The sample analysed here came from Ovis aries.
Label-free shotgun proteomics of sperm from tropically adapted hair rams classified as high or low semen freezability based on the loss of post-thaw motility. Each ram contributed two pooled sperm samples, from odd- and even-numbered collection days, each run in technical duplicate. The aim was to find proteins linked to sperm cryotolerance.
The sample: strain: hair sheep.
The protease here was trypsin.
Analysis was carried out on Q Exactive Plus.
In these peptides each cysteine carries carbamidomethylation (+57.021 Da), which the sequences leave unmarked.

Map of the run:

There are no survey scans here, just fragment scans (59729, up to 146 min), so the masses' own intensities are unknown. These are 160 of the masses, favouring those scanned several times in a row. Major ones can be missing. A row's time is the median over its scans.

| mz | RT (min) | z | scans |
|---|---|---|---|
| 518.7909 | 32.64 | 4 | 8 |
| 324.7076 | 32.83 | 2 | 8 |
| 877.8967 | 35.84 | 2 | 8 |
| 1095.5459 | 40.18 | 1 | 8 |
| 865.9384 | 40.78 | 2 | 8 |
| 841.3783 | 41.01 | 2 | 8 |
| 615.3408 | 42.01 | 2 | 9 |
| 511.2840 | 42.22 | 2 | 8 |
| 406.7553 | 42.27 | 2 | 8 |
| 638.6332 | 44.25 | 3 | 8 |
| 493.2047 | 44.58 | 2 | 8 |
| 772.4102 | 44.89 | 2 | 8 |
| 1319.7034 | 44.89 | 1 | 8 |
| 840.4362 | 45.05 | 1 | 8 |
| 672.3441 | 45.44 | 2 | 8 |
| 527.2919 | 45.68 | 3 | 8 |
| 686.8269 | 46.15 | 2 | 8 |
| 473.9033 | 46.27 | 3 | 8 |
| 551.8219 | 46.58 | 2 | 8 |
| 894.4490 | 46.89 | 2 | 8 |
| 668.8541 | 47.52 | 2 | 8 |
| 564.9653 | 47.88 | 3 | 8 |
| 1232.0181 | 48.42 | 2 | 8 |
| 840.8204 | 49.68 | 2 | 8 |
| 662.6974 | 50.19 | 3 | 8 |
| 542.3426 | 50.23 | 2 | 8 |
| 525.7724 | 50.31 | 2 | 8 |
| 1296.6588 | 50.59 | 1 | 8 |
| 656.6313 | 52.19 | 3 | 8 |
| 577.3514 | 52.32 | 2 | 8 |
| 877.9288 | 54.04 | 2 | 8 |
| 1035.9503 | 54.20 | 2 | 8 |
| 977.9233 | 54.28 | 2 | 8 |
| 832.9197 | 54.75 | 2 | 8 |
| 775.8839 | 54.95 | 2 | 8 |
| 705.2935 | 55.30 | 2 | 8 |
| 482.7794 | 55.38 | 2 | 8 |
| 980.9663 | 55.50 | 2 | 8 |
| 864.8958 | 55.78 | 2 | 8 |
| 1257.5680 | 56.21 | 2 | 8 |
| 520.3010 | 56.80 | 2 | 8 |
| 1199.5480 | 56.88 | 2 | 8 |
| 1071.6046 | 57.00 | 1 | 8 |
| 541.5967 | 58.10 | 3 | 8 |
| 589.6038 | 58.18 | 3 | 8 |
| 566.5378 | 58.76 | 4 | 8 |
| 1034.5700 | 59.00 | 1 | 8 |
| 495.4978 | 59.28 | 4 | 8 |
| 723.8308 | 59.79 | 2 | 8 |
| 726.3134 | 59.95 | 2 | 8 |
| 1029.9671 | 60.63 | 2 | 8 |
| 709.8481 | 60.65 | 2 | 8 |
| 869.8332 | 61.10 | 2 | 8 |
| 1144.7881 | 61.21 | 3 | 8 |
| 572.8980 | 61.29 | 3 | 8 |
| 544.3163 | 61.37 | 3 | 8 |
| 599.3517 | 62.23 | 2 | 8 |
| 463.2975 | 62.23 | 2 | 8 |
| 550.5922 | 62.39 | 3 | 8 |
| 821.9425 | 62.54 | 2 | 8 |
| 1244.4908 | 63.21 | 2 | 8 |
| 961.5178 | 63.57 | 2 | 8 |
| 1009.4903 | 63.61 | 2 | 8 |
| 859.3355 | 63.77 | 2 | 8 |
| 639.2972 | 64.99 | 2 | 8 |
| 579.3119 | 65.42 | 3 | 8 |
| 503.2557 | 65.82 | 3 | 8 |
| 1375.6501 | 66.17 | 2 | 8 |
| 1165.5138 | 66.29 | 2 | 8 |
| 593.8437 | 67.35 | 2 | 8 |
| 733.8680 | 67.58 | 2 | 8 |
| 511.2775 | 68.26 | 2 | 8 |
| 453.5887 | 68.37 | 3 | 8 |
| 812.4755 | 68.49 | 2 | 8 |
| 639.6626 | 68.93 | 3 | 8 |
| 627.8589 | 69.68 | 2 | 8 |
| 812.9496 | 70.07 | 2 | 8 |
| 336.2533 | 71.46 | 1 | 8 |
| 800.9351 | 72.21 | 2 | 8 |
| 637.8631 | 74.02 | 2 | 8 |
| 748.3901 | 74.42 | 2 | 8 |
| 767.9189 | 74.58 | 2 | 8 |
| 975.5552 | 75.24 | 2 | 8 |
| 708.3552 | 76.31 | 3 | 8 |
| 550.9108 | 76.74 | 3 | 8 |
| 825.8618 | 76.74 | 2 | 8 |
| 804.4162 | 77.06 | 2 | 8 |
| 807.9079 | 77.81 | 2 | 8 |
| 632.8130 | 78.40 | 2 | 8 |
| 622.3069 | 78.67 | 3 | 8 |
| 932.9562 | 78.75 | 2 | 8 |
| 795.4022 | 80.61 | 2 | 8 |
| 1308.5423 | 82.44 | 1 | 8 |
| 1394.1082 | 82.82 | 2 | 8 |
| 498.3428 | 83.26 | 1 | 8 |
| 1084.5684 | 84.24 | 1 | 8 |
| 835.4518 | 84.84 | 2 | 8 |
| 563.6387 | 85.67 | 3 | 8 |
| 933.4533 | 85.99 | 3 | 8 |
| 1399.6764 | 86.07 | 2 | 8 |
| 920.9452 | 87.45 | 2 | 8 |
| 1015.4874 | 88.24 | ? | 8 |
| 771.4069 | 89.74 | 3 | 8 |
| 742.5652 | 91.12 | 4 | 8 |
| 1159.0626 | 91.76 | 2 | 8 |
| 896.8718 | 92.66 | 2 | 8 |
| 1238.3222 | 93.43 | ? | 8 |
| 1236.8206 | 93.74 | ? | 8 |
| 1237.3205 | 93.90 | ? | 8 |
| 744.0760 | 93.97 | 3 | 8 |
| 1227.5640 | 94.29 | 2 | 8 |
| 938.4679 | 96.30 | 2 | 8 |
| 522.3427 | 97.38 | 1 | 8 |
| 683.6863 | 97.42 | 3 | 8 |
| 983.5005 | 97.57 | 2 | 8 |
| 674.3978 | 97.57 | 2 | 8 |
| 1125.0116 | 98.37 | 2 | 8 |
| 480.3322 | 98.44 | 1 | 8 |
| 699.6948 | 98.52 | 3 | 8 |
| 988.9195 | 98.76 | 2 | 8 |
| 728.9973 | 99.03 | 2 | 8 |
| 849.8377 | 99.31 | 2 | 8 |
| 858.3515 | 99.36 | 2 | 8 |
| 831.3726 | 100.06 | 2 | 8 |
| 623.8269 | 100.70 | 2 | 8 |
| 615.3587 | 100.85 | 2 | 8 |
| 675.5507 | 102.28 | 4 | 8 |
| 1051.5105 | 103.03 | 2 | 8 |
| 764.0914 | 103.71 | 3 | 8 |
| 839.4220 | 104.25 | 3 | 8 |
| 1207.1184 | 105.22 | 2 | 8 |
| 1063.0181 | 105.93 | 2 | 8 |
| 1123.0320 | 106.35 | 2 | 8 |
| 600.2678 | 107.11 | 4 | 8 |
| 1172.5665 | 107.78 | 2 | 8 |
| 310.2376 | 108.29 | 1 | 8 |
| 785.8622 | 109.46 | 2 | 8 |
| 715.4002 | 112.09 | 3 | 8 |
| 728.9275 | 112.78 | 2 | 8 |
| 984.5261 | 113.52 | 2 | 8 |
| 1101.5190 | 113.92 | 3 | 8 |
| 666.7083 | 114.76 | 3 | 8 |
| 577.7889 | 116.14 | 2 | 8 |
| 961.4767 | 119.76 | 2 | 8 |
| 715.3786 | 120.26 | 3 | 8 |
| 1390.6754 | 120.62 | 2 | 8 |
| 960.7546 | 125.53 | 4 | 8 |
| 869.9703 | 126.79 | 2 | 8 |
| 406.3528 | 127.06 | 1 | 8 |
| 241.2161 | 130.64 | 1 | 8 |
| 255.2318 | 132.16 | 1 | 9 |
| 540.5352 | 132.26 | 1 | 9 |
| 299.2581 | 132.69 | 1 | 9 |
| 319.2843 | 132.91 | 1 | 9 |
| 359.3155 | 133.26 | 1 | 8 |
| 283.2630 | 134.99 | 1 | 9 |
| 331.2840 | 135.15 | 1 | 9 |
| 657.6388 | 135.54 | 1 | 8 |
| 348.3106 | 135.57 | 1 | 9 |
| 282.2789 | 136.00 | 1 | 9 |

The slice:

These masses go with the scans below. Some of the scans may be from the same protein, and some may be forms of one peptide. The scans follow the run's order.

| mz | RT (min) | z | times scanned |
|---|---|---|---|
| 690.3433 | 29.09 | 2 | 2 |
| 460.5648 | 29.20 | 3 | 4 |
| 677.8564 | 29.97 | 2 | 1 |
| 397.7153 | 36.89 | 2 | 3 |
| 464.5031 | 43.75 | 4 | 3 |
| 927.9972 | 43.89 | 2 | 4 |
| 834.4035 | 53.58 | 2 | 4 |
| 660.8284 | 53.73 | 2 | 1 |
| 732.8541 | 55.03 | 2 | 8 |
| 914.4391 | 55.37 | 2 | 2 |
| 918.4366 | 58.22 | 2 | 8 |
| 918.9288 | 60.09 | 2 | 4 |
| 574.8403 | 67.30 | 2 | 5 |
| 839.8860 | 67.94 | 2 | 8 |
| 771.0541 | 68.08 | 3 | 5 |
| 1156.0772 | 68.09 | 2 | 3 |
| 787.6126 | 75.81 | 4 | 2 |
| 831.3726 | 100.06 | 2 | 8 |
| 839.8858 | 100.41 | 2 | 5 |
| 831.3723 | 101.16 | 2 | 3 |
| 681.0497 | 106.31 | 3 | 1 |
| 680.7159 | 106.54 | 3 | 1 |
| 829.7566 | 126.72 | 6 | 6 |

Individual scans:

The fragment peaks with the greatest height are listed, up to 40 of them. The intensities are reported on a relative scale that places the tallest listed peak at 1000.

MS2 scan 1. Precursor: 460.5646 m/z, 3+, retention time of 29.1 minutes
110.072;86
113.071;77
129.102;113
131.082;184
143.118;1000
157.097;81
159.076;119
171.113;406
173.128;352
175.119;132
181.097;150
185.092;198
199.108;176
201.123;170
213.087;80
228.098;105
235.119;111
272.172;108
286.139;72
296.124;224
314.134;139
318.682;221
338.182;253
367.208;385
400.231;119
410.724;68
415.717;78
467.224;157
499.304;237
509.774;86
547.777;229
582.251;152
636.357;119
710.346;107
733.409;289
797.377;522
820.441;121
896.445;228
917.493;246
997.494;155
Potential peptides:
* AVDPTVSKDEYR (99%)
Peak identities: 143.118 a2; 171.113 b2; 173.128 int. TV-28; 175.119 y1; 181.097 int. PT-18; 185.092 int. DP-28; 199.108 int. PT; 201.123 int. TV; 213.087 int. DP; 286.139 b3; 296.124 int. DPT-18; 314.134 int. DPT; 338.182 y2; 467.224 y3; 547.777 y9^2+; 582.251 y4; 710.346 y5; 797.377 y6; 896.445 y7; 997.494 y8

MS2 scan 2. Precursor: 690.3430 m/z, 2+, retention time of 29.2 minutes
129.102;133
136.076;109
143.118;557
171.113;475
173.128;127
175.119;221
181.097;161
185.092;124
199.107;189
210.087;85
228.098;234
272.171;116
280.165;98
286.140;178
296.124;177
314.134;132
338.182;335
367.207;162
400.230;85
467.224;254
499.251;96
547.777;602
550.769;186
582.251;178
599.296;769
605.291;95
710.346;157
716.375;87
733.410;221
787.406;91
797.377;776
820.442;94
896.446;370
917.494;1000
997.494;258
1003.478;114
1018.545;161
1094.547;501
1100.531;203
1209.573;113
Same neutral mass as scan 1, at another charge and at about the same time. Recurring here: scan 1's y2, y3, y4, y5, y6, y7, y8 and y9^2+.
Potential peptides:
* AVDPTVSKDEYR (99%)
Peak identities: 136.076 imm(Y); 143.118 a2; 171.113 b2; 175.119 y1; 181.097 int. PT-18; 199.107 int. PT; 286.140 b3; 296.124 int. DPT-18; 314.134 int. DPT; 338.182 y2; 467.224 y3; 499.251 y8^2+; 547.777 y9^2+; 582.251 y4; 605.291 y10^2+; 710.346 y5; 797.377 y6; 896.446 y7; 997.494 y8; 1094.547 y9; 1209.573 y10

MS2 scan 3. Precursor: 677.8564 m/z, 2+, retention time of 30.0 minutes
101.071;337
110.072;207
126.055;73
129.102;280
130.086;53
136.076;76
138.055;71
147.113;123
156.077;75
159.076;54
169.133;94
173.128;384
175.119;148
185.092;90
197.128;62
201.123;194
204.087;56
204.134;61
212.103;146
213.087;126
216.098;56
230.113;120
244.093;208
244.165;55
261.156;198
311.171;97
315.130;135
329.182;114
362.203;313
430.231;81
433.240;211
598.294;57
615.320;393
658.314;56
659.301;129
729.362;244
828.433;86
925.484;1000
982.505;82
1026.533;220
Potential peptides:
* SLQTPVNPNTGAR (99%)
Peak identities: 101.071 imm(Q); 159.076 int. TG; 169.133 int. PV-28; 173.128 a2; 175.119 y1; 197.128 int. PV; 201.123 b2; 212.103 int. NP; 216.098 int. NT; 230.113 int. QT; 311.171 b3-18; 329.182 b3; 430.231 b4; 598.294 y6-17; 615.320 y6; 729.362 y7; 828.433 y8; 925.484 y9; 1026.533 y10

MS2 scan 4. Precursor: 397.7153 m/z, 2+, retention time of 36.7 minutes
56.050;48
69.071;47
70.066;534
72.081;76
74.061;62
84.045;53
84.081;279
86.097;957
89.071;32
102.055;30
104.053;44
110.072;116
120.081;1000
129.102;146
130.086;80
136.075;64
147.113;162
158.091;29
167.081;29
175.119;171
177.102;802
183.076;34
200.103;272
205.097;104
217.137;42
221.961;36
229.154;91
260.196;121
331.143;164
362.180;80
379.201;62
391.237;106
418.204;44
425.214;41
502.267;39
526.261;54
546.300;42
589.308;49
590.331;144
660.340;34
Potential peptides:
* GFAQMLK (45%)
* something else (55%)
Peak identities: 84.045 imm(Q-17); 84.081 imm(K-17); 86.097 imm(L/I); 104.053 imm(M); 120.081 imm(F); 129.102 y1-18; 130.086 y1-17; 147.113 y1; 177.102 a2; 200.103 int. AQ; 205.097 b2; 260.196 y2; 331.143 int. AQM; 391.237 y3; 502.267 y4-17; 590.331 y5

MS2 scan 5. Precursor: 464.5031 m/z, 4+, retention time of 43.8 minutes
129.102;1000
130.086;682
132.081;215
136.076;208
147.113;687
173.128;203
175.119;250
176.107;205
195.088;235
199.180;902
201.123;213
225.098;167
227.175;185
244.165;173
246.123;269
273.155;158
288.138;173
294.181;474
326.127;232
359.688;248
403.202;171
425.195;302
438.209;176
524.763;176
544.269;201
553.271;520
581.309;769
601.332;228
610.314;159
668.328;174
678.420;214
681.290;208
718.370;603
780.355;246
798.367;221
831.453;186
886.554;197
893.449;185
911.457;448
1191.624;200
Potential peptides:
* ILGSGVHSSSVLHGMVFK (90%)
Peak identities: 129.102 y1-18; 130.086 y1-17; 147.113 y1; 199.180 a2; 227.175 b2; 288.138 int. GMV; 294.181 y2; 326.127 int. HGM; 359.688 y6^2+; 425.195 int. HGMV; 581.309 y5; 718.370 y6; 831.453 y7; 1191.624 y11

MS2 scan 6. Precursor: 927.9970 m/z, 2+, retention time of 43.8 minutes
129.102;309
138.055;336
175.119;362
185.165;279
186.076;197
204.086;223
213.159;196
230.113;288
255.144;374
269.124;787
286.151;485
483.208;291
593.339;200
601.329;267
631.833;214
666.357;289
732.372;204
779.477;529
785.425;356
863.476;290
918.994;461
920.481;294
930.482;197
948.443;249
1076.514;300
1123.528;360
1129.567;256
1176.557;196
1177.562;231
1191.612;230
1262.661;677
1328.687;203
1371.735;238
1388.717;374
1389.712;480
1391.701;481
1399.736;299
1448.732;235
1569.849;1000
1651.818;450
Potential peptides:
* ERPPLPPCEPILPSPR (85%)
* something else (15%)
Peak identities: 175.119 y1; 255.144 y2-17; 269.124 b2-17; 286.151 b2; 593.339 b5; 631.833 y11^2+; 779.477 y7; 785.425 y14^2+; 863.476 y15^2+; 918.994 precursor-18^2+; 1076.514 b9; 1262.661 y11; 1371.735 a12; 1399.736 b12; 1569.849 y14

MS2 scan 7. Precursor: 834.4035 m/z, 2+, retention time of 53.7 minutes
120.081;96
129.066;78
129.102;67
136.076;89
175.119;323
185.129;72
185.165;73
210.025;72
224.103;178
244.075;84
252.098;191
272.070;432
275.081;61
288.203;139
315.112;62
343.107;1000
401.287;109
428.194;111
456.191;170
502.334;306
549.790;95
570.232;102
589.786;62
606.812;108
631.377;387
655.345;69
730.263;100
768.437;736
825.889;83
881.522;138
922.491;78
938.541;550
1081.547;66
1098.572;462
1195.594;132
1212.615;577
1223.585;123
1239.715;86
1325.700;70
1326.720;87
Potential peptides:
* [Gln->pyro-Glu]-QCALNCGLHETLLR (99%)
Peak identities: 175.119 y1; 185.129 int. AL; 244.075 a2; 272.070 b2; 275.081 int. NC; 288.203 y2; 315.112 a3; 343.107 b3; 401.287 y3; 428.194 a4; 456.191 b4; 502.334 y4; 549.790 y9^2+; 570.232 b5; 606.812 y10^2+; 631.377 y5; 730.263 b6; 768.437 y6; 825.889 precursor-17^2+; 881.522 y7; 938.541 y8; 1081.547 y9-17; 1098.572 y9; 1195.594 y10-17; 1212.615 y10; 1325.700 y11

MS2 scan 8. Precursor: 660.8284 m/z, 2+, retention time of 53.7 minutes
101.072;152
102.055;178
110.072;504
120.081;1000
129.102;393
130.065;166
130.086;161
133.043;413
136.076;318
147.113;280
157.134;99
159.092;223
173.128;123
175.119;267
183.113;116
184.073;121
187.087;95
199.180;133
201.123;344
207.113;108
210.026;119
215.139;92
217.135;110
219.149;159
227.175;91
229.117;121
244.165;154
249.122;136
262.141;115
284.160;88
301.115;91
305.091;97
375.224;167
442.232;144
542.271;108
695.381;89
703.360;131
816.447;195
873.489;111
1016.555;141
Potential peptides:
* SGCSLLDNVIDK (99%)
Peak identities: 129.102 y1-18; 130.086 y1-17; 133.043 imm(C(cam)); 147.113 y1; 262.141 y2; 305.091 b3; 375.224 y3; 703.360 y6; 816.447 y7; 1016.555 y9

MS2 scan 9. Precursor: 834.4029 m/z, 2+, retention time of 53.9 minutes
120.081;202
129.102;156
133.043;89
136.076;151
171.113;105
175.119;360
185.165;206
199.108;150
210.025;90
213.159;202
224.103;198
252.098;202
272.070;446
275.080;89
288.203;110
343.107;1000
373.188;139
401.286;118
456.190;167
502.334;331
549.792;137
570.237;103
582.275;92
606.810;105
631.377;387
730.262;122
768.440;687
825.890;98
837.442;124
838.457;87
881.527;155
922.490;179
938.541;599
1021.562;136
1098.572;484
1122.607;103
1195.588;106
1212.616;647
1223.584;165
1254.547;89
The same precursor as scan 7 and at about the same time. Recurring here: that scan's y5, y6, y7, y8, y9, y9^2+, y10 and y10^2+.
Potential peptides:
* [Gln->pyro-Glu]-QCALNCGLHETLLR (99%)
Peak identities: 133.043 imm(C(cam)); 171.113 int. GL; 175.119 y1; 272.070 b2; 275.080 int. NC; 288.203 y2; 343.107 b3; 401.286 y3; 456.190 b4; 502.334 y4; 549.792 y9^2+; 570.237 b5; 606.810 y10^2+; 631.377 y5; 730.262 b6; 768.440 y6; 825.890 precursor-17^2+; 881.527 y7; 938.541 y8; 1098.572 y9; 1195.588 y10-17; 1212.616 y10

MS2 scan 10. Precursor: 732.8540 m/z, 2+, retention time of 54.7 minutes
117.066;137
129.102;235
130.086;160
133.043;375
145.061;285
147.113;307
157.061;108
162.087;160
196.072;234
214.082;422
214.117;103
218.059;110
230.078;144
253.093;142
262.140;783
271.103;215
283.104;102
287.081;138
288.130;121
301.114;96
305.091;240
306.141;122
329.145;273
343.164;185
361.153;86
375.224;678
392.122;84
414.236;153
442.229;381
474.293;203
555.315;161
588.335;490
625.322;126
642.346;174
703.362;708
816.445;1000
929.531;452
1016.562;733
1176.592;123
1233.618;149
Compared with scan 8, this peptide measures about 144.05 Da heavier. Recurring here: scan 8's y1, y2, y3, y6, y7 and y9.
Potential peptides:
* GSSGCSLLDNVIDK (99%)
Peak identities: 117.066 a2; 129.102 y1-18; 130.086 y1-17; 133.043 imm(C(cam)); 145.061 b2; 147.113 y1; 214.082 b3-18; 214.117 int. NV; 218.059 int. GC; 230.078 int. DN; 262.140 y2; 271.103 b4-18; 287.081 int. SGC-18; 305.091 int. SGC; 329.145 int. DNV; 343.164 int. LDN; 361.153 int. CSL; 375.224 y3; 392.122 int. SSGC; 442.229 int. LDNV; 474.293 y4; 588.335 y5; 703.362 y6; 816.445 y7; 929.531 y8; 1016.562 y9; 1176.592 y10; 1233.618 y11

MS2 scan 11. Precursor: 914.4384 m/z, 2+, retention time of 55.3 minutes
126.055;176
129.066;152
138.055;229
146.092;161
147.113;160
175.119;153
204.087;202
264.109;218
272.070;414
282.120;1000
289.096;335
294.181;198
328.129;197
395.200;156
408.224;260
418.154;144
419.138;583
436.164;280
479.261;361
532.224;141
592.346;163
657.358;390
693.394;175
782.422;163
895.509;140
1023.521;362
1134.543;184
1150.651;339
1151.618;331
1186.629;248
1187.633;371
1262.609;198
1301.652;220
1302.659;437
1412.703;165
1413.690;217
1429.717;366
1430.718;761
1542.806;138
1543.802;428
Potential peptides:
* QCFLQQSNETLANFK (99%)
Peak identities: 147.113 y1; 272.070 b2-17; 289.096 b2; 294.181 y2; 408.224 y3; 418.154 b3-18; 419.138 b3-17; 436.164 b3; 479.261 y4; 532.224 b4-17; 592.346 y5; 693.394 y6; 1134.543 y10-17; 1262.609 y11-17

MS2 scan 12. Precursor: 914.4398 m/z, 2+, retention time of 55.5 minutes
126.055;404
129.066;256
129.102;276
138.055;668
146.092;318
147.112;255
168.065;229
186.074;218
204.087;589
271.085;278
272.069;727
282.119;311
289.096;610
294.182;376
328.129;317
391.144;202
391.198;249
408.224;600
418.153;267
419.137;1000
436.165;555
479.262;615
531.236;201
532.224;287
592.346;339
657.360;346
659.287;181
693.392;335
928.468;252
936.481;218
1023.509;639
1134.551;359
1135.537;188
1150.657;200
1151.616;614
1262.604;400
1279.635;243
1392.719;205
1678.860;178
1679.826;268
The same precursor as scan 11 and at about the same time. The peaks in common include scan 11's b2, b3, y1, y2, y3, y4, y5 and y6.
Potential peptides:
* QCFLQQSNETLANFK (99%)
Peak identities: 129.102 y1-18; 147.112 y1; 271.085 b2-18; 272.069 b2-17; 289.096 b2; 294.182 y2; 391.198 y3-17; 408.224 y3; 418.153 b3-18; 419.137 b3-17; 436.165 b3; 479.262 y4; 531.236 b4-18; 532.224 b4-17; 592.346 y5; 693.392 y6; 936.481 y8; 1023.509 y9; 1134.551 y10-17; 1262.604 y11-17; 1279.635 y11; 1392.719 y12

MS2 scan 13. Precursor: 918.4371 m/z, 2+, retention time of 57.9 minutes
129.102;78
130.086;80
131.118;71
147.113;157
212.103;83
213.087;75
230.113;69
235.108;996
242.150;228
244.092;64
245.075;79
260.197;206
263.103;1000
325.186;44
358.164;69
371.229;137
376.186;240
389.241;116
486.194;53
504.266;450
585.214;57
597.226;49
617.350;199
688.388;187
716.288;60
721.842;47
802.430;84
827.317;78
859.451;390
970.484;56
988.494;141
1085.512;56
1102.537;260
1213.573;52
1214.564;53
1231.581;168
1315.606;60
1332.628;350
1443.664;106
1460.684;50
Potential peptides:
* DFLQTENEGNAIDELK (99%)
Peak identities: 129.102 y1-18; 130.086 y1-17; 147.113 y1; 212.103 int. QT-18; 230.113 int. QT; 235.108 a2; 242.150 int. LQ; 244.092 int. EN; 245.075 int. DE; 260.197 y2; 263.103 b2; 371.229 y3-18; 376.186 b3; 389.241 y3; 504.266 y4; 617.350 y5; 688.388 y6; 721.842 y13-18^2+; 802.430 y7; 859.451 y8; 970.484 y9-18; 988.494 y9; 1085.512 y10-17; 1102.537 y10; 1213.573 y11-18; 1214.564 y11-17; 1231.581 y11; 1443.664 y13-17; 1460.684 y13

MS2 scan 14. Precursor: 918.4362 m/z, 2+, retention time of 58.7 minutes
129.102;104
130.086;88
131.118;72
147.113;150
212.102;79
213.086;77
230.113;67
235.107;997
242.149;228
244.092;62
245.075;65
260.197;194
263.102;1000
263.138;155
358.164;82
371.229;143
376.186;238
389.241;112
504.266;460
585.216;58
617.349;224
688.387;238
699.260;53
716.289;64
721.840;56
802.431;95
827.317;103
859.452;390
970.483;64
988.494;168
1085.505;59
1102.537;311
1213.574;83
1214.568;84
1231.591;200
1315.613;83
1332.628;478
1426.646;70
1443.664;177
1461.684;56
Same precursor as scan 13. Shared peaks include scan 13's y4, y5, y6, y7, y8, y9, y10 and y11.
Potential peptides:
* DFLQTENEGNAIDELK (99%)
Peak identities: 129.102 y1-18; 130.086 y1-17; 147.113 y1; 212.102 int. QT-18; 230.113 int. QT; 235.107 a2; 242.149 int. LQ; 244.092 int. EN; 245.075 int. DE; 260.197 y2; 263.102 b2; 371.229 y3-18; 376.186 b3; 389.241 y3; 504.266 y4; 617.349 y5; 688.387 y6; 721.840 y13-18^2+; 802.431 y7; 859.452 y8; 970.483 y9-18; 988.494 y9; 1085.505 y10-17; 1102.537 y10; 1213.574 y11-18; 1214.568 y11-18 isotope; 1231.591 y11; 1315.613 y12-17; 1443.664 y13-17

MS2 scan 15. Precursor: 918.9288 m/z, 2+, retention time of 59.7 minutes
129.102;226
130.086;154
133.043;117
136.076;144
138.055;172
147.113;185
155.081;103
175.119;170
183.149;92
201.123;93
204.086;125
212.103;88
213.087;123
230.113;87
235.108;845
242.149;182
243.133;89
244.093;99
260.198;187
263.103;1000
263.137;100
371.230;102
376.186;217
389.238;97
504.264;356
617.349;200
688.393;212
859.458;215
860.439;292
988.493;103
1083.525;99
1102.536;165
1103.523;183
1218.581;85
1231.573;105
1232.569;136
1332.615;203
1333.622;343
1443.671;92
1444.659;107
Compared with scan 13, the neutral mass is about 0.98 Da heavier. The peaks in common include that scan's y1, y2, y3, y4, y5, y6, y8 and y9. Shifted by that mass: that scan's y10 to 1103.523, y11 to 1232.569.
Potential peptides:
* DFLQTEN[Deamidated]EGNAIDELK (85%)
* DFLQTENEGN[Deamidated]AIDELK (5%)
Peak identities (first sequence): 129.102 y1-18; 130.086 y1-17; 147.113 y1; 212.103 int. QT-18; 230.113 int. QT; 235.108 a2; 242.149 int. LQ; 243.133 int. EL; 260.198 y2; 263.103 b2; 371.230 y3-18; 376.186 b3; 389.238 y3; 504.264 y4; 617.349 y5; 688.393 y6; 859.458 y8; 988.493 y9; 1103.523 y10; 1232.569 y11; 1333.622 y12; 1443.671 y13-18; 1444.659 y13-17

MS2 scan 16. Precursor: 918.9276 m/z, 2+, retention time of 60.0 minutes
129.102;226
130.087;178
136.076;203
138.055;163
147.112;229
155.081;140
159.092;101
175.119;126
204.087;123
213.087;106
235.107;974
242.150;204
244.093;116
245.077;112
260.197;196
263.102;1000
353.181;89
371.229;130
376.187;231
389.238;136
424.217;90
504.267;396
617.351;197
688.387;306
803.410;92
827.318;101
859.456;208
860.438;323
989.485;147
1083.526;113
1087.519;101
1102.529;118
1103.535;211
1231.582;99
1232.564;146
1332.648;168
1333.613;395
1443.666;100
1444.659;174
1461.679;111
Same precursor as scan 15 and at about the same time. A modification may sit on another residue here, which would move the fragments between the two sites. The peaks in common include scan 15's y1, y2, y3, y4, y5, y6, y10 and y11.
Potential peptides:
* DFLQTENEGN[Deamidated]AIDELK (98%)
Peak identities: 129.102 y1-18; 130.087 y1-17; 147.112 y1; 235.107 a2; 242.150 int. LQ; 244.093 int. EN; 245.077 int. DE; 260.197 y2; 263.102 b2; 371.229 y3-18; 376.187 b3; 389.238 y3; 504.267 y4; 617.351 y5; 688.387 y6; 803.410 y7; 860.438 y8; 989.485 y9; 1103.535 y10; 1232.564 y11; 1443.666 y13-18; 1444.659 y13-17; 1461.679 y13

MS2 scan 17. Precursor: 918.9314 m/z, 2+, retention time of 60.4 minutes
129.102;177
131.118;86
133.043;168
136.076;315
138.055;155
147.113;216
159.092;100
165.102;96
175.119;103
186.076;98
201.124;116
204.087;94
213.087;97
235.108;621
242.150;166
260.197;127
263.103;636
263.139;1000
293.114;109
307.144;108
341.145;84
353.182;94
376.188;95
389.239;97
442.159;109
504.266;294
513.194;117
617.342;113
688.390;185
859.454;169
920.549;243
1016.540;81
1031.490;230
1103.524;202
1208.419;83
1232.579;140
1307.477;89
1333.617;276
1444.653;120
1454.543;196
Same precursor as scan 15. The peaks in common include that scan's b3, y1, y2, y3, y4, y6, y8 and y10.
Potential peptides:
* DFLQTEN[Deamidated]EGNAIDELK (95%)
Peak identities: 129.102 y1-18; 147.113 y1; 235.108 a2; 242.150 int. LQ; 260.197 y2; 263.103 b2; 376.188 b3; 389.239 y3; 504.266 y4; 688.390 y6; 859.454 y8; 1103.524 y10; 1444.653 y13-17

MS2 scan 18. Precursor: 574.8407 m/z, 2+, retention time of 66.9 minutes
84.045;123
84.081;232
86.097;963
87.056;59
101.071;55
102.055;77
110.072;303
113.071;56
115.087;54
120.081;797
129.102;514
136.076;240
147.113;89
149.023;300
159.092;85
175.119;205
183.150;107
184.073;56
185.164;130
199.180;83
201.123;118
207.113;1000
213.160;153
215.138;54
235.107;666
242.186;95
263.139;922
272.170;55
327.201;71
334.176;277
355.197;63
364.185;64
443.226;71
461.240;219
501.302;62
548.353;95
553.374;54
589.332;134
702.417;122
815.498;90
Potential peptides:
* SFVLIKPTPF (99%)
Peak identities: 84.081 imm(K-17); 86.097 imm(L/I); 120.081 imm(F); 185.164 int. VL-28; 207.113 a2; 213.160 int. VL; 235.107 b2; 242.186 int. IK; 263.139 y2; 327.201 int. KPT; 334.176 b3; 364.185 y3; 443.226 y4-18; 461.240 y4; 589.332 y5; 702.417 y6; 815.498 y7

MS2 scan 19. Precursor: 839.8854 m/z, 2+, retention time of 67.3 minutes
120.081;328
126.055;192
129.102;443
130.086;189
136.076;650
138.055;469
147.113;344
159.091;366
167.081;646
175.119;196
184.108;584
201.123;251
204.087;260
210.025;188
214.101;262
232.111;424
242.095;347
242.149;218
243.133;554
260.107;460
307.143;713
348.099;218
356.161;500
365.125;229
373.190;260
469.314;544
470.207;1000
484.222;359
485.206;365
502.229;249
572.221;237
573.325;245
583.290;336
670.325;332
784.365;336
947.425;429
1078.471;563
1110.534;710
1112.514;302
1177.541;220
Potential peptides:
* QMLEVMYNSIYCK (99%)
Peak identities: 129.102 y1-18; 130.086 y1-17; 136.076 imm(Y); 147.113 y1; 201.123 int. SI; 232.111 a2; 242.095 b2-18; 243.133 int. LE; 260.107 b2; 307.143 y2; 356.161 b3-17; 373.190 b3; 470.207 y3; 484.222 b4-18; 485.206 b4-17; 502.229 b4; 583.290 y4; 670.325 y5; 784.365 y6; 947.425 y7; 1078.471 y8; 1177.541 y9

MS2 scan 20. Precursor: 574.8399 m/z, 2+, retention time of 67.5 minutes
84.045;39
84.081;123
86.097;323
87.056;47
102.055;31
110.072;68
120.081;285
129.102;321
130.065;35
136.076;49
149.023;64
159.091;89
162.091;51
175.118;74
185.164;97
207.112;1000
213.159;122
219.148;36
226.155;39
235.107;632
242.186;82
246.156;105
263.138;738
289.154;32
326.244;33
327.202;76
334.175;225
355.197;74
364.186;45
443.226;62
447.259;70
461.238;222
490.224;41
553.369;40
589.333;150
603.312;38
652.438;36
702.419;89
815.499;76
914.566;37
The same precursor as scan 18. The peaks in common include scan 18's b2, b3, y2, y3, y4, y5, y6 and y7.
Potential peptides:
* SFVLIKPTPF (99%)
Peak identities: 84.081 imm(K-17); 86.097 imm(L/I); 120.081 imm(F); 185.164 int. VL-28; 207.112 a2; 213.159 int. VL; 226.155 int. KP; 235.107 b2; 242.186 int. IK; 263.138 y2; 326.244 int. VLI; 327.202 int. KPT; 334.175 b3; 364.186 y3; 443.226 y4-18; 447.259 b4; 461.238 y4; 589.333 y5; 702.419 y6; 815.499 y7; 914.566 y8

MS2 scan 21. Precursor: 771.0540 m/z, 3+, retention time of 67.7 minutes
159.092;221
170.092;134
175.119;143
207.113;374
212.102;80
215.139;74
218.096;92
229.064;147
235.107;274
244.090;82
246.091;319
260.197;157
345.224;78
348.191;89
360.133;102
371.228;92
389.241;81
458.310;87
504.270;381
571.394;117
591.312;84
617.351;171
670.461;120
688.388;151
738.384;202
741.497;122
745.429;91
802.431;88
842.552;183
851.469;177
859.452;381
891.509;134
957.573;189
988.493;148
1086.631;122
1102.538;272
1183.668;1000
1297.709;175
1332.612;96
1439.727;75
Compared with scan 13, this peptide measures about 475.28 Da heavier. Shared peaks include scan 13's y3, y4, y5, y6, y7, y8, y9 and y10. Shifted by that mass: scan 13's b2 to 738.384 (b6 here), b3 to 851.469 (b7 here).
Potential peptides:
* AYLKDFLQTENEGNAIDELK (99%)
Peak identities: 207.113 a2; 235.107 b2; 260.197 y2; 348.191 b3; 371.228 y3-18; 389.241 y3; 504.270 y4; 591.312 b5; 617.351 y5; 688.388 y6; 738.384 b6; 802.431 y7; 851.469 b7; 859.452 y8; 988.493 y9; 1102.538 y10; 1332.612 y12

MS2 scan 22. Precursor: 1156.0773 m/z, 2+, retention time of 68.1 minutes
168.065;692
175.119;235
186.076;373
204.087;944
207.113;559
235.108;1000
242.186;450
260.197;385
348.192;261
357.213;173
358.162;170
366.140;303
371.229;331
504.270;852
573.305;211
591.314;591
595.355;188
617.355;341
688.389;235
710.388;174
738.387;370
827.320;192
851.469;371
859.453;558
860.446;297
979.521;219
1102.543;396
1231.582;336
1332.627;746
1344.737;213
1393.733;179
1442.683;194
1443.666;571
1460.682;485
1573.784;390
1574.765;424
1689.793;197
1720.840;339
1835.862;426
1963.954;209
The same neutral mass as scan 21, at another charge and at about the same time. Shared peaks include that scan's b7, y2, y4, y5, y6, y8, y10 and y12.
Potential peptides:
* AYLKDFLQTENEGNAIDELK (99%)
Peak identities: 207.113 a2; 235.108 b2; 242.186 y2-18; 260.197 y2; 348.192 b3; 357.213 int. LKD; 358.162 int. IDE; 371.229 y3-18; 504.270 y4; 573.305 b5-18; 591.314 b5; 617.355 y5; 688.389 y6; 710.388 a6; 738.387 b6; 851.469 b7; 859.453 y8; 979.521 b8; 1102.543 y10; 1231.582 y11; 1332.627 y12; 1442.683 y13-18; 1443.666 y13-17; 1460.682 y13; 1573.784 y14; 1720.840 y15; 1835.862 y16; 1963.954 y17

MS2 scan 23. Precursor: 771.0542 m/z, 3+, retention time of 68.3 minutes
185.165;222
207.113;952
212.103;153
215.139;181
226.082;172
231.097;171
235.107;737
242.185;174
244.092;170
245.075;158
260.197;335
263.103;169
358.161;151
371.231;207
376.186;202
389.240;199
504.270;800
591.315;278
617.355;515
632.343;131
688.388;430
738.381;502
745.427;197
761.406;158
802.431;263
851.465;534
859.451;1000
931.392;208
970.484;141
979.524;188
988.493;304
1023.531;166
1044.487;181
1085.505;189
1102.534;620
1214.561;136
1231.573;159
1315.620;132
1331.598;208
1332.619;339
The same precursor as scan 21. The peaks in common include that scan's y4, y5, y6, y7, y8, y9, y10 and y12.
Potential peptides:
* AYLKDFLQTENEGNAIDELK (99%)
Peak identities: 207.113 a2; 226.082 int. EN-18; 231.097 int. TE; 235.107 b2; 242.185 y2-18; 244.092 int. EN; 245.075 int. DE; 260.197 y2; 263.103 int. DF; 358.161 int. IDE; 371.231 y3-18; 376.186 int. DFL; 389.240 y3; 504.270 y4; 591.315 b5; 617.355 y5; 688.388 y6; 738.381 b6; 802.431 y7; 851.465 b7; 859.451 y8; 970.484 y9-18; 979.524 b8; 988.493 y9; 1085.505 y10-17; 1102.534 y10; 1214.561 y11-17; 1231.573 y11; 1332.619 y12

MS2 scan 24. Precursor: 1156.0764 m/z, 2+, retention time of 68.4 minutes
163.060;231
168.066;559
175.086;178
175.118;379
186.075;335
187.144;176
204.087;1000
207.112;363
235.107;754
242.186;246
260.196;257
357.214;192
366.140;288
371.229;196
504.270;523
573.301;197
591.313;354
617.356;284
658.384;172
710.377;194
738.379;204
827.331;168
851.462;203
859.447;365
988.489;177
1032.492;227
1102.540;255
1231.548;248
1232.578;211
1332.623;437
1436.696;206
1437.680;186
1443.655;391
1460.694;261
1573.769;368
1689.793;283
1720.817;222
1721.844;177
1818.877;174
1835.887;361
Same precursor as scan 22 and at about the same time. Shared peaks include that scan's y5, y8, y10, y12, y13, y14, y15 and y16.
Potential peptides:
* AYLKDFLQTENEGNAIDELK (99%)
Peak identities: 207.112 a2; 235.107 b2; 242.186 y2-18; 260.196 y2; 357.214 int. LKD; 371.229 y3-18; 504.270 y4; 573.301 b5-18; 591.313 b5; 617.356 y5; 738.379 b6; 851.462 b7; 859.447 y8; 988.489 y9; 1102.540 y10; 1332.623 y12; 1443.655 y13-17; 1460.694 y13; 1573.769 y14; 1720.817 y15; 1835.887 y16

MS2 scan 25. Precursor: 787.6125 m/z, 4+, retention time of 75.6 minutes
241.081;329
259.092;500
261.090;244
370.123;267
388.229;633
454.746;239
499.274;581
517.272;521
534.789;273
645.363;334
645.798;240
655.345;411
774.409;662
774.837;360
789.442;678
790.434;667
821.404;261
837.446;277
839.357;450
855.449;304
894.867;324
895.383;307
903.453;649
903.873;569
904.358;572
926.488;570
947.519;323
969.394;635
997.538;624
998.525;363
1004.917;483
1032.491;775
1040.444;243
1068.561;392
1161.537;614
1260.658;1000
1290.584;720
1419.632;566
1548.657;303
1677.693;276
Potential peptides:
* KDPLNSLSAAAAAMEEEEEEEEEKEAAAR (99%)
Peak identities: 241.081 int. EE-18; 259.092 int. EE; 261.090 int. ME; 388.229 y4; 454.746 b9-18^2+; 499.274 b10^2+; 517.272 y5; 534.789 b11^2+; 645.363 y6; 645.798 y11^2+; 655.345 b6; 774.409 y7; 774.837 y13^2+; 837.446 b8-18; 839.357 y14^2+; 855.449 b8; 894.867 y15-18^2+; 895.383 y15-17^2+; 903.453 y8; 903.873 y15^2+; 926.488 b9; 969.394 y16^2+; 997.538 b10; 1004.917 y17^2+; 1032.491 y9; 1040.444 y18^2+; 1068.561 b11; 1161.537 y10; 1290.584 y11; 1419.632 y12; 1548.657 y13; 1677.693 y14

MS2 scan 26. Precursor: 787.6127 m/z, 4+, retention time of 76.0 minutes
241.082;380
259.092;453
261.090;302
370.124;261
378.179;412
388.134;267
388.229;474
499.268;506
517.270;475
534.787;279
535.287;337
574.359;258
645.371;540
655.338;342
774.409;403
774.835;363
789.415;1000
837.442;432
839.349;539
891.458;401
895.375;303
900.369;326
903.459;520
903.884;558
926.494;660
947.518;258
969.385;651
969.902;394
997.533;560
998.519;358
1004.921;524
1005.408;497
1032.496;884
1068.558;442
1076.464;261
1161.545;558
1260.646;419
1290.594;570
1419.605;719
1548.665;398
The same precursor as scan 25 and at about the same time. Recurring here: scan 25's y11, y12, y13, y13^2+, y14^2+, y15^2+, y16^2+ and y17^2+.
Potential peptides:
* KDPLNSLSAAAAAMEEEEEEEEEKEAAAR (99%)
Peak identities: 241.082 int. EE-18; 259.092 int. EE; 261.090 int. ME; 370.124 int. EEE-18; 388.134 int. EEE; 388.229 y4; 499.268 b10^2+; 517.270 y5; 534.787 b11^2+; 535.287 b11^2+ isotope; 645.371 y6; 655.338 b6; 774.409 y7; 774.835 y13^2+; 837.442 b8-18; 839.349 y14^2+; 895.375 y15-17^2+; 903.459 y8; 903.884 y15^2+; 926.494 b9; 969.385 y16^2+; 997.533 b10; 1004.921 y17^2+; 1032.496 y9; 1068.558 b11; 1161.545 y10; 1290.594 y11; 1419.605 y12; 1548.665 y13

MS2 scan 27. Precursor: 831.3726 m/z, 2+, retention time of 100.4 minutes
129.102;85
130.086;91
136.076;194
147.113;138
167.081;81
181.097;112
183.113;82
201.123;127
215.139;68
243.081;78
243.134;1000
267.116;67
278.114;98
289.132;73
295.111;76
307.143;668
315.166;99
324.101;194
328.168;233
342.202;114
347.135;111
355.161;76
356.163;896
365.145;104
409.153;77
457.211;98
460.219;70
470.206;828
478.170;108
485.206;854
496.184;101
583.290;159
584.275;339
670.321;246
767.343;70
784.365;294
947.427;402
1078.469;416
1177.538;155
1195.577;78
Compared with scan 19, the neutral mass is about 17.03 Da lighter. The peaks in common include scan 19's y2, y3, y4, y5, y6, y7, y8 and y9. Shifted by that mass: that scan's b2 to 243.081, b3 to 356.163, b4 to 485.206.
Potential peptides:
* [Gln->pyro-Glu]-QMLEVMYNSIYCK (99%)
Peak identities: 129.102 y1-18; 130.086 y1-17; 136.076 imm(Y); 147.113 y1; 183.113 int. SI-18; 201.123 int. SI; 215.139 int. LE-28; 243.081 b2; 243.134 int. LE; 267.116 int. MY-28; 278.114 int. YN; 289.132 y2-18; 295.111 int. MY; 307.143 y2; 315.166 int. NSI; 324.101 int. YC; 328.168 a3; 342.202 int. LEV; 347.135 int. YNS-18; 356.163 b3; 365.145 int. YNS; 409.153 int. MYN; 457.211 a4; 470.206 y3; 485.206 b4; 496.184 int. MYNS; 583.290 y4; 584.275 b5; 670.321 y5; 767.343 y6-17; 784.365 y6; 947.427 y7; 1078.469 y8; 1177.538 y9

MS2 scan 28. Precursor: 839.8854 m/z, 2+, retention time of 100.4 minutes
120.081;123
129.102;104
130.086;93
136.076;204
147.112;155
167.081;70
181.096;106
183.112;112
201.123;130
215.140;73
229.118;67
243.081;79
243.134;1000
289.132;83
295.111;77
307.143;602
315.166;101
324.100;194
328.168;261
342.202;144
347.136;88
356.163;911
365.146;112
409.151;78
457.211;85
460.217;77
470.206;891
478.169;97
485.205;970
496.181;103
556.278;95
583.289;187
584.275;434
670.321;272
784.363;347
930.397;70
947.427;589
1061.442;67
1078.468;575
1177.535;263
The same precursor as scan 19, but 33 min later. Recurring here: that scan's y2, y3, y4, y5, y6, y7, y8 and y9.
Potential peptides:
* QMLEVMYNSIYCK (99%)
Peak identities: 129.102 y1-18; 130.086 y1-17; 136.076 imm(Y); 147.112 y1; 183.112 int. SI-18; 201.123 int. SI; 215.140 int. LE-28; 229.118 int. EV; 243.081 b2-17; 243.134 int. LE; 289.132 y2-18; 295.111 int. MY; 307.143 y2; 315.166 int. NSI; 324.100 int. YC; 342.202 int. LEV; 347.136 int. YNS-18; 356.163 b3-17; 365.146 int. YNS; 409.151 int. MYN; 470.206 y3; 485.205 b4-17; 496.181 int. MYNS; 583.289 y4; 584.275 b5-17; 670.321 y5; 784.363 y6; 930.397 y7-17; 947.427 y7; 1061.442 y8-17; 1078.468 y8; 1177.535 y9

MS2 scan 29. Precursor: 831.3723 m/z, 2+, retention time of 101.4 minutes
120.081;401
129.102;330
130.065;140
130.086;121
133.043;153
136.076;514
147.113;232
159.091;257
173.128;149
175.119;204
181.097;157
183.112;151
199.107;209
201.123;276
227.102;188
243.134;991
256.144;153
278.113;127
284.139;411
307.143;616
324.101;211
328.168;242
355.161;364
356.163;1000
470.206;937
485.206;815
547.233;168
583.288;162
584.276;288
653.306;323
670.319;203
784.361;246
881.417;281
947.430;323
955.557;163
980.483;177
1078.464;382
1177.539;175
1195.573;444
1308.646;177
Same precursor as scan 27. Shared peaks include scan 27's y2, y3, y4, y5, y6, y7, y8 and y9.
Potential peptides:
* [Gln->pyro-Glu]-QMLEVMYNSIYCK (99%)
Peak identities: 129.102 y1-18; 130.086 y1-17; 133.043 imm(C(cam)); 136.076 imm(Y); 147.113 y1; 173.128 int. SI-28; 183.112 int. SI-18; 201.123 int. SI; 243.134 int. LE; 278.113 int. YN; 307.143 y2; 324.101 int. YC; 328.168 a3; 356.163 b3; 470.206 y3; 485.206 b4; 583.288 y4; 584.276 b5; 653.306 y5-17; 670.319 y5; 784.361 y6; 947.430 y7; 1078.464 y8; 1177.539 y9

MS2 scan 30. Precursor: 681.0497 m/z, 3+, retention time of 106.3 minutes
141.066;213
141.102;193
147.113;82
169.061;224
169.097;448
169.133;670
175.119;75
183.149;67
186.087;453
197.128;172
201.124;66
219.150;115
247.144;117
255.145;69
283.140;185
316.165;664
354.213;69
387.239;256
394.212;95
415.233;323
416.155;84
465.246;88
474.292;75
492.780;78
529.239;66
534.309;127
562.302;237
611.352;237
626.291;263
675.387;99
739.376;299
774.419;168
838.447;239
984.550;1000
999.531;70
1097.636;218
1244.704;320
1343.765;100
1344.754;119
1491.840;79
Potential peptides:
* ANPVPAFVFLPLYHDIVK via the M+1 peak (99%)
Peak identities: 147.113 y1; 169.061 b2-17; 186.087 b2; 255.145 a3; 283.140 b3; 316.165 int. PAF; 394.212 int. FVF; 415.233 int. VPAF; 416.155 int. YHD; 465.246 int. AFVF; 474.292 y4; 492.780 y8^2+; 529.239 int. LYHD; 562.302 int. PAFVF; 611.352 y5; 626.291 int. PLYHD; 675.387 int. PAFVFL; 739.376 int. PLYHDI; 774.419 y6; 984.550 y8; 1097.636 y9; 1244.704 y10; 1343.765 y11

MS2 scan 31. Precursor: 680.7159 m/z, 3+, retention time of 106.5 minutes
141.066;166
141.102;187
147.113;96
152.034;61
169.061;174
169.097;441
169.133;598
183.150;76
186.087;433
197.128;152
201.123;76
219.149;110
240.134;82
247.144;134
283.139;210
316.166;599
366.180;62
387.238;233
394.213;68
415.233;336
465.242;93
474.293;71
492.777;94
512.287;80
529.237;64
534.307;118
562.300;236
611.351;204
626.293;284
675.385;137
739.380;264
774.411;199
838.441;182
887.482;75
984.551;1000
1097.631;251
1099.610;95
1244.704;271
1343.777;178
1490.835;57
Potential peptides:
* ANPVPAFVFLPLYHDIVK (99%)
Peak identities: 141.102 int. PA-28; 147.113 y1; 169.061 b2-17; 169.097 int. PA; 169.133 int. PV-28; 186.087 b2; 197.128 int. PV; 219.149 int. FV-28; 247.144 int. FV; 283.139 b3; 316.166 int. PAF; 394.213 int. FVF; 415.233 int. VPAF; 465.242 int. HDIV; 474.293 y4; 492.777 y8^2+; 512.287 int. PVPAF; 529.237 int. LYHD; 562.300 int. PAFVF; 611.351 y5; 626.293 int. PLYHD; 675.385 int. PAFVFL; 739.380 int. PLYHDI; 774.411 y6; 984.551 y8; 1097.631 y9; 1244.704 y10; 1343.777 y11; 1490.835 y12

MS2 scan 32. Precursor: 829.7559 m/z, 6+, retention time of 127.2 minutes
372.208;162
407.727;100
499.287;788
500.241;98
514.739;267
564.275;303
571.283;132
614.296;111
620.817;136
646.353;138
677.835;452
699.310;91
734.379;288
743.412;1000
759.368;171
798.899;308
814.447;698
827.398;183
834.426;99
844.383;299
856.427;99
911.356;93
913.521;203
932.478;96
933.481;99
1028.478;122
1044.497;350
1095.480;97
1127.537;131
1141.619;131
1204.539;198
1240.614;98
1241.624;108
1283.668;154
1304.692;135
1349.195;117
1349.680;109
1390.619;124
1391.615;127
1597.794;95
Potential peptides: unknown

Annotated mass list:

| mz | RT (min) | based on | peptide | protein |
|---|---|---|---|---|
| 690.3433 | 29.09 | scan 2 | AVDPTVSKDEYR | Uncharacterized protein (A0A6P3EQJ2) |
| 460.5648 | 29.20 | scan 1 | AVDPTVSKDEYR | Uncharacterized protein (A0A6P3EQJ2) |
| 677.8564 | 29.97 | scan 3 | SLQTPVNPNTGAR | FAM161A |
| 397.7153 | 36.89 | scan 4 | GFAQMLK (only a guess) | CCT8, if the peptide is right |
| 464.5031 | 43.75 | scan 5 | ILGSGVHSSSVLHGMVFK | CCT8 |
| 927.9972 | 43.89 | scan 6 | ERPPLPPCEPILPSPR | CYLC1 |
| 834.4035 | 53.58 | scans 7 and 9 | [Gln->pyro-Glu]-QCALNCGLHETLLR | LY6K |
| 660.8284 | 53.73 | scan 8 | SGCSLLDNVIDK | Uncharacterized protein (A0A6P3EQJ2) |
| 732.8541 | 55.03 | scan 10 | GSSGCSLLDNVIDK | Uncharacterized protein (A0A6P3EQJ2) |
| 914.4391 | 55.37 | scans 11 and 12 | QCFLQQSNETLANFK | Uncharacterized protein (A0A6P3EQJ2) |
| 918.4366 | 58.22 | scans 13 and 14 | DFLQTENEGNAIDELK | Uncharacterized protein (A0A6P3EQJ2) |
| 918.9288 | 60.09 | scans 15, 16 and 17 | DFLQTENEGN[Deamidated]AIDELK | Uncharacterized protein (A0A6P3EQJ2) |
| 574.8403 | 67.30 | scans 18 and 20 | SFVLIKPTPF | LY6K |
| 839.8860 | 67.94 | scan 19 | QMLEVMYNSIYCK | Uncharacterized protein (A0A6P3EQJ2) |
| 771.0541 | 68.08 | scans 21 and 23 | AYLKDFLQTENEGNAIDELK | Uncharacterized protein (A0A6P3EQJ2) |
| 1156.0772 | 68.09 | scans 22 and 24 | AYLKDFLQTENEGNAIDELK | Uncharacterized protein (A0A6P3EQJ2) |
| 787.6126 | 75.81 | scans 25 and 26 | KDPLNSLSAAAAAMEEEEEEEEEKEAAAR | FAM161A |
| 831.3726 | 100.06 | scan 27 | [Gln->pyro-Glu]-QMLEVMYNSIYCK | Uncharacterized protein (A0A6P3EQJ2) |
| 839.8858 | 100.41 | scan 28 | QMLEVMYNSIYCK | Uncharacterized protein (A0A6P3EQJ2) |
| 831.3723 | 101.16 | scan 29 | [Gln->pyro-Glu]-QMLEVMYNSIYCK | Uncharacterized protein (A0A6P3EQJ2) |
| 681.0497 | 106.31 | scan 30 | ANPVPAFVFLPLYHDIVK via the M+1 peak | FAM161A |
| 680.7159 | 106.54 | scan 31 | ANPVPAFVFLPLYHDIVK | FAM161A |
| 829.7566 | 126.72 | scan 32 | unknown | - |

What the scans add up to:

- Scans 1, 2, 8, 10, 11, 12, 13, 14, 15, 16, 17, 19, 21, 22, 23, 24, 27, 28 and 29: 7 peptides of Uncharacterized protein (JEQ12_011130, A0A6P3EQJ2). These scans cover residues 19-92 of its 94 residues.
- Scans 3, 25, 26, 30 and 31: 3 peptides of FAM161 centrosomal protein A (FAM161A, A0AC11AQE5). These scans cover residues 14-26, 33-61 and 289-306 of its 722 residues.
- Scans 7, 9, 18 and 20: 2 peptides of Uncharacterized protein (LY6K, A0AC11ED53). These scans cover residues 73-86 and 90-99 of its 153 residues.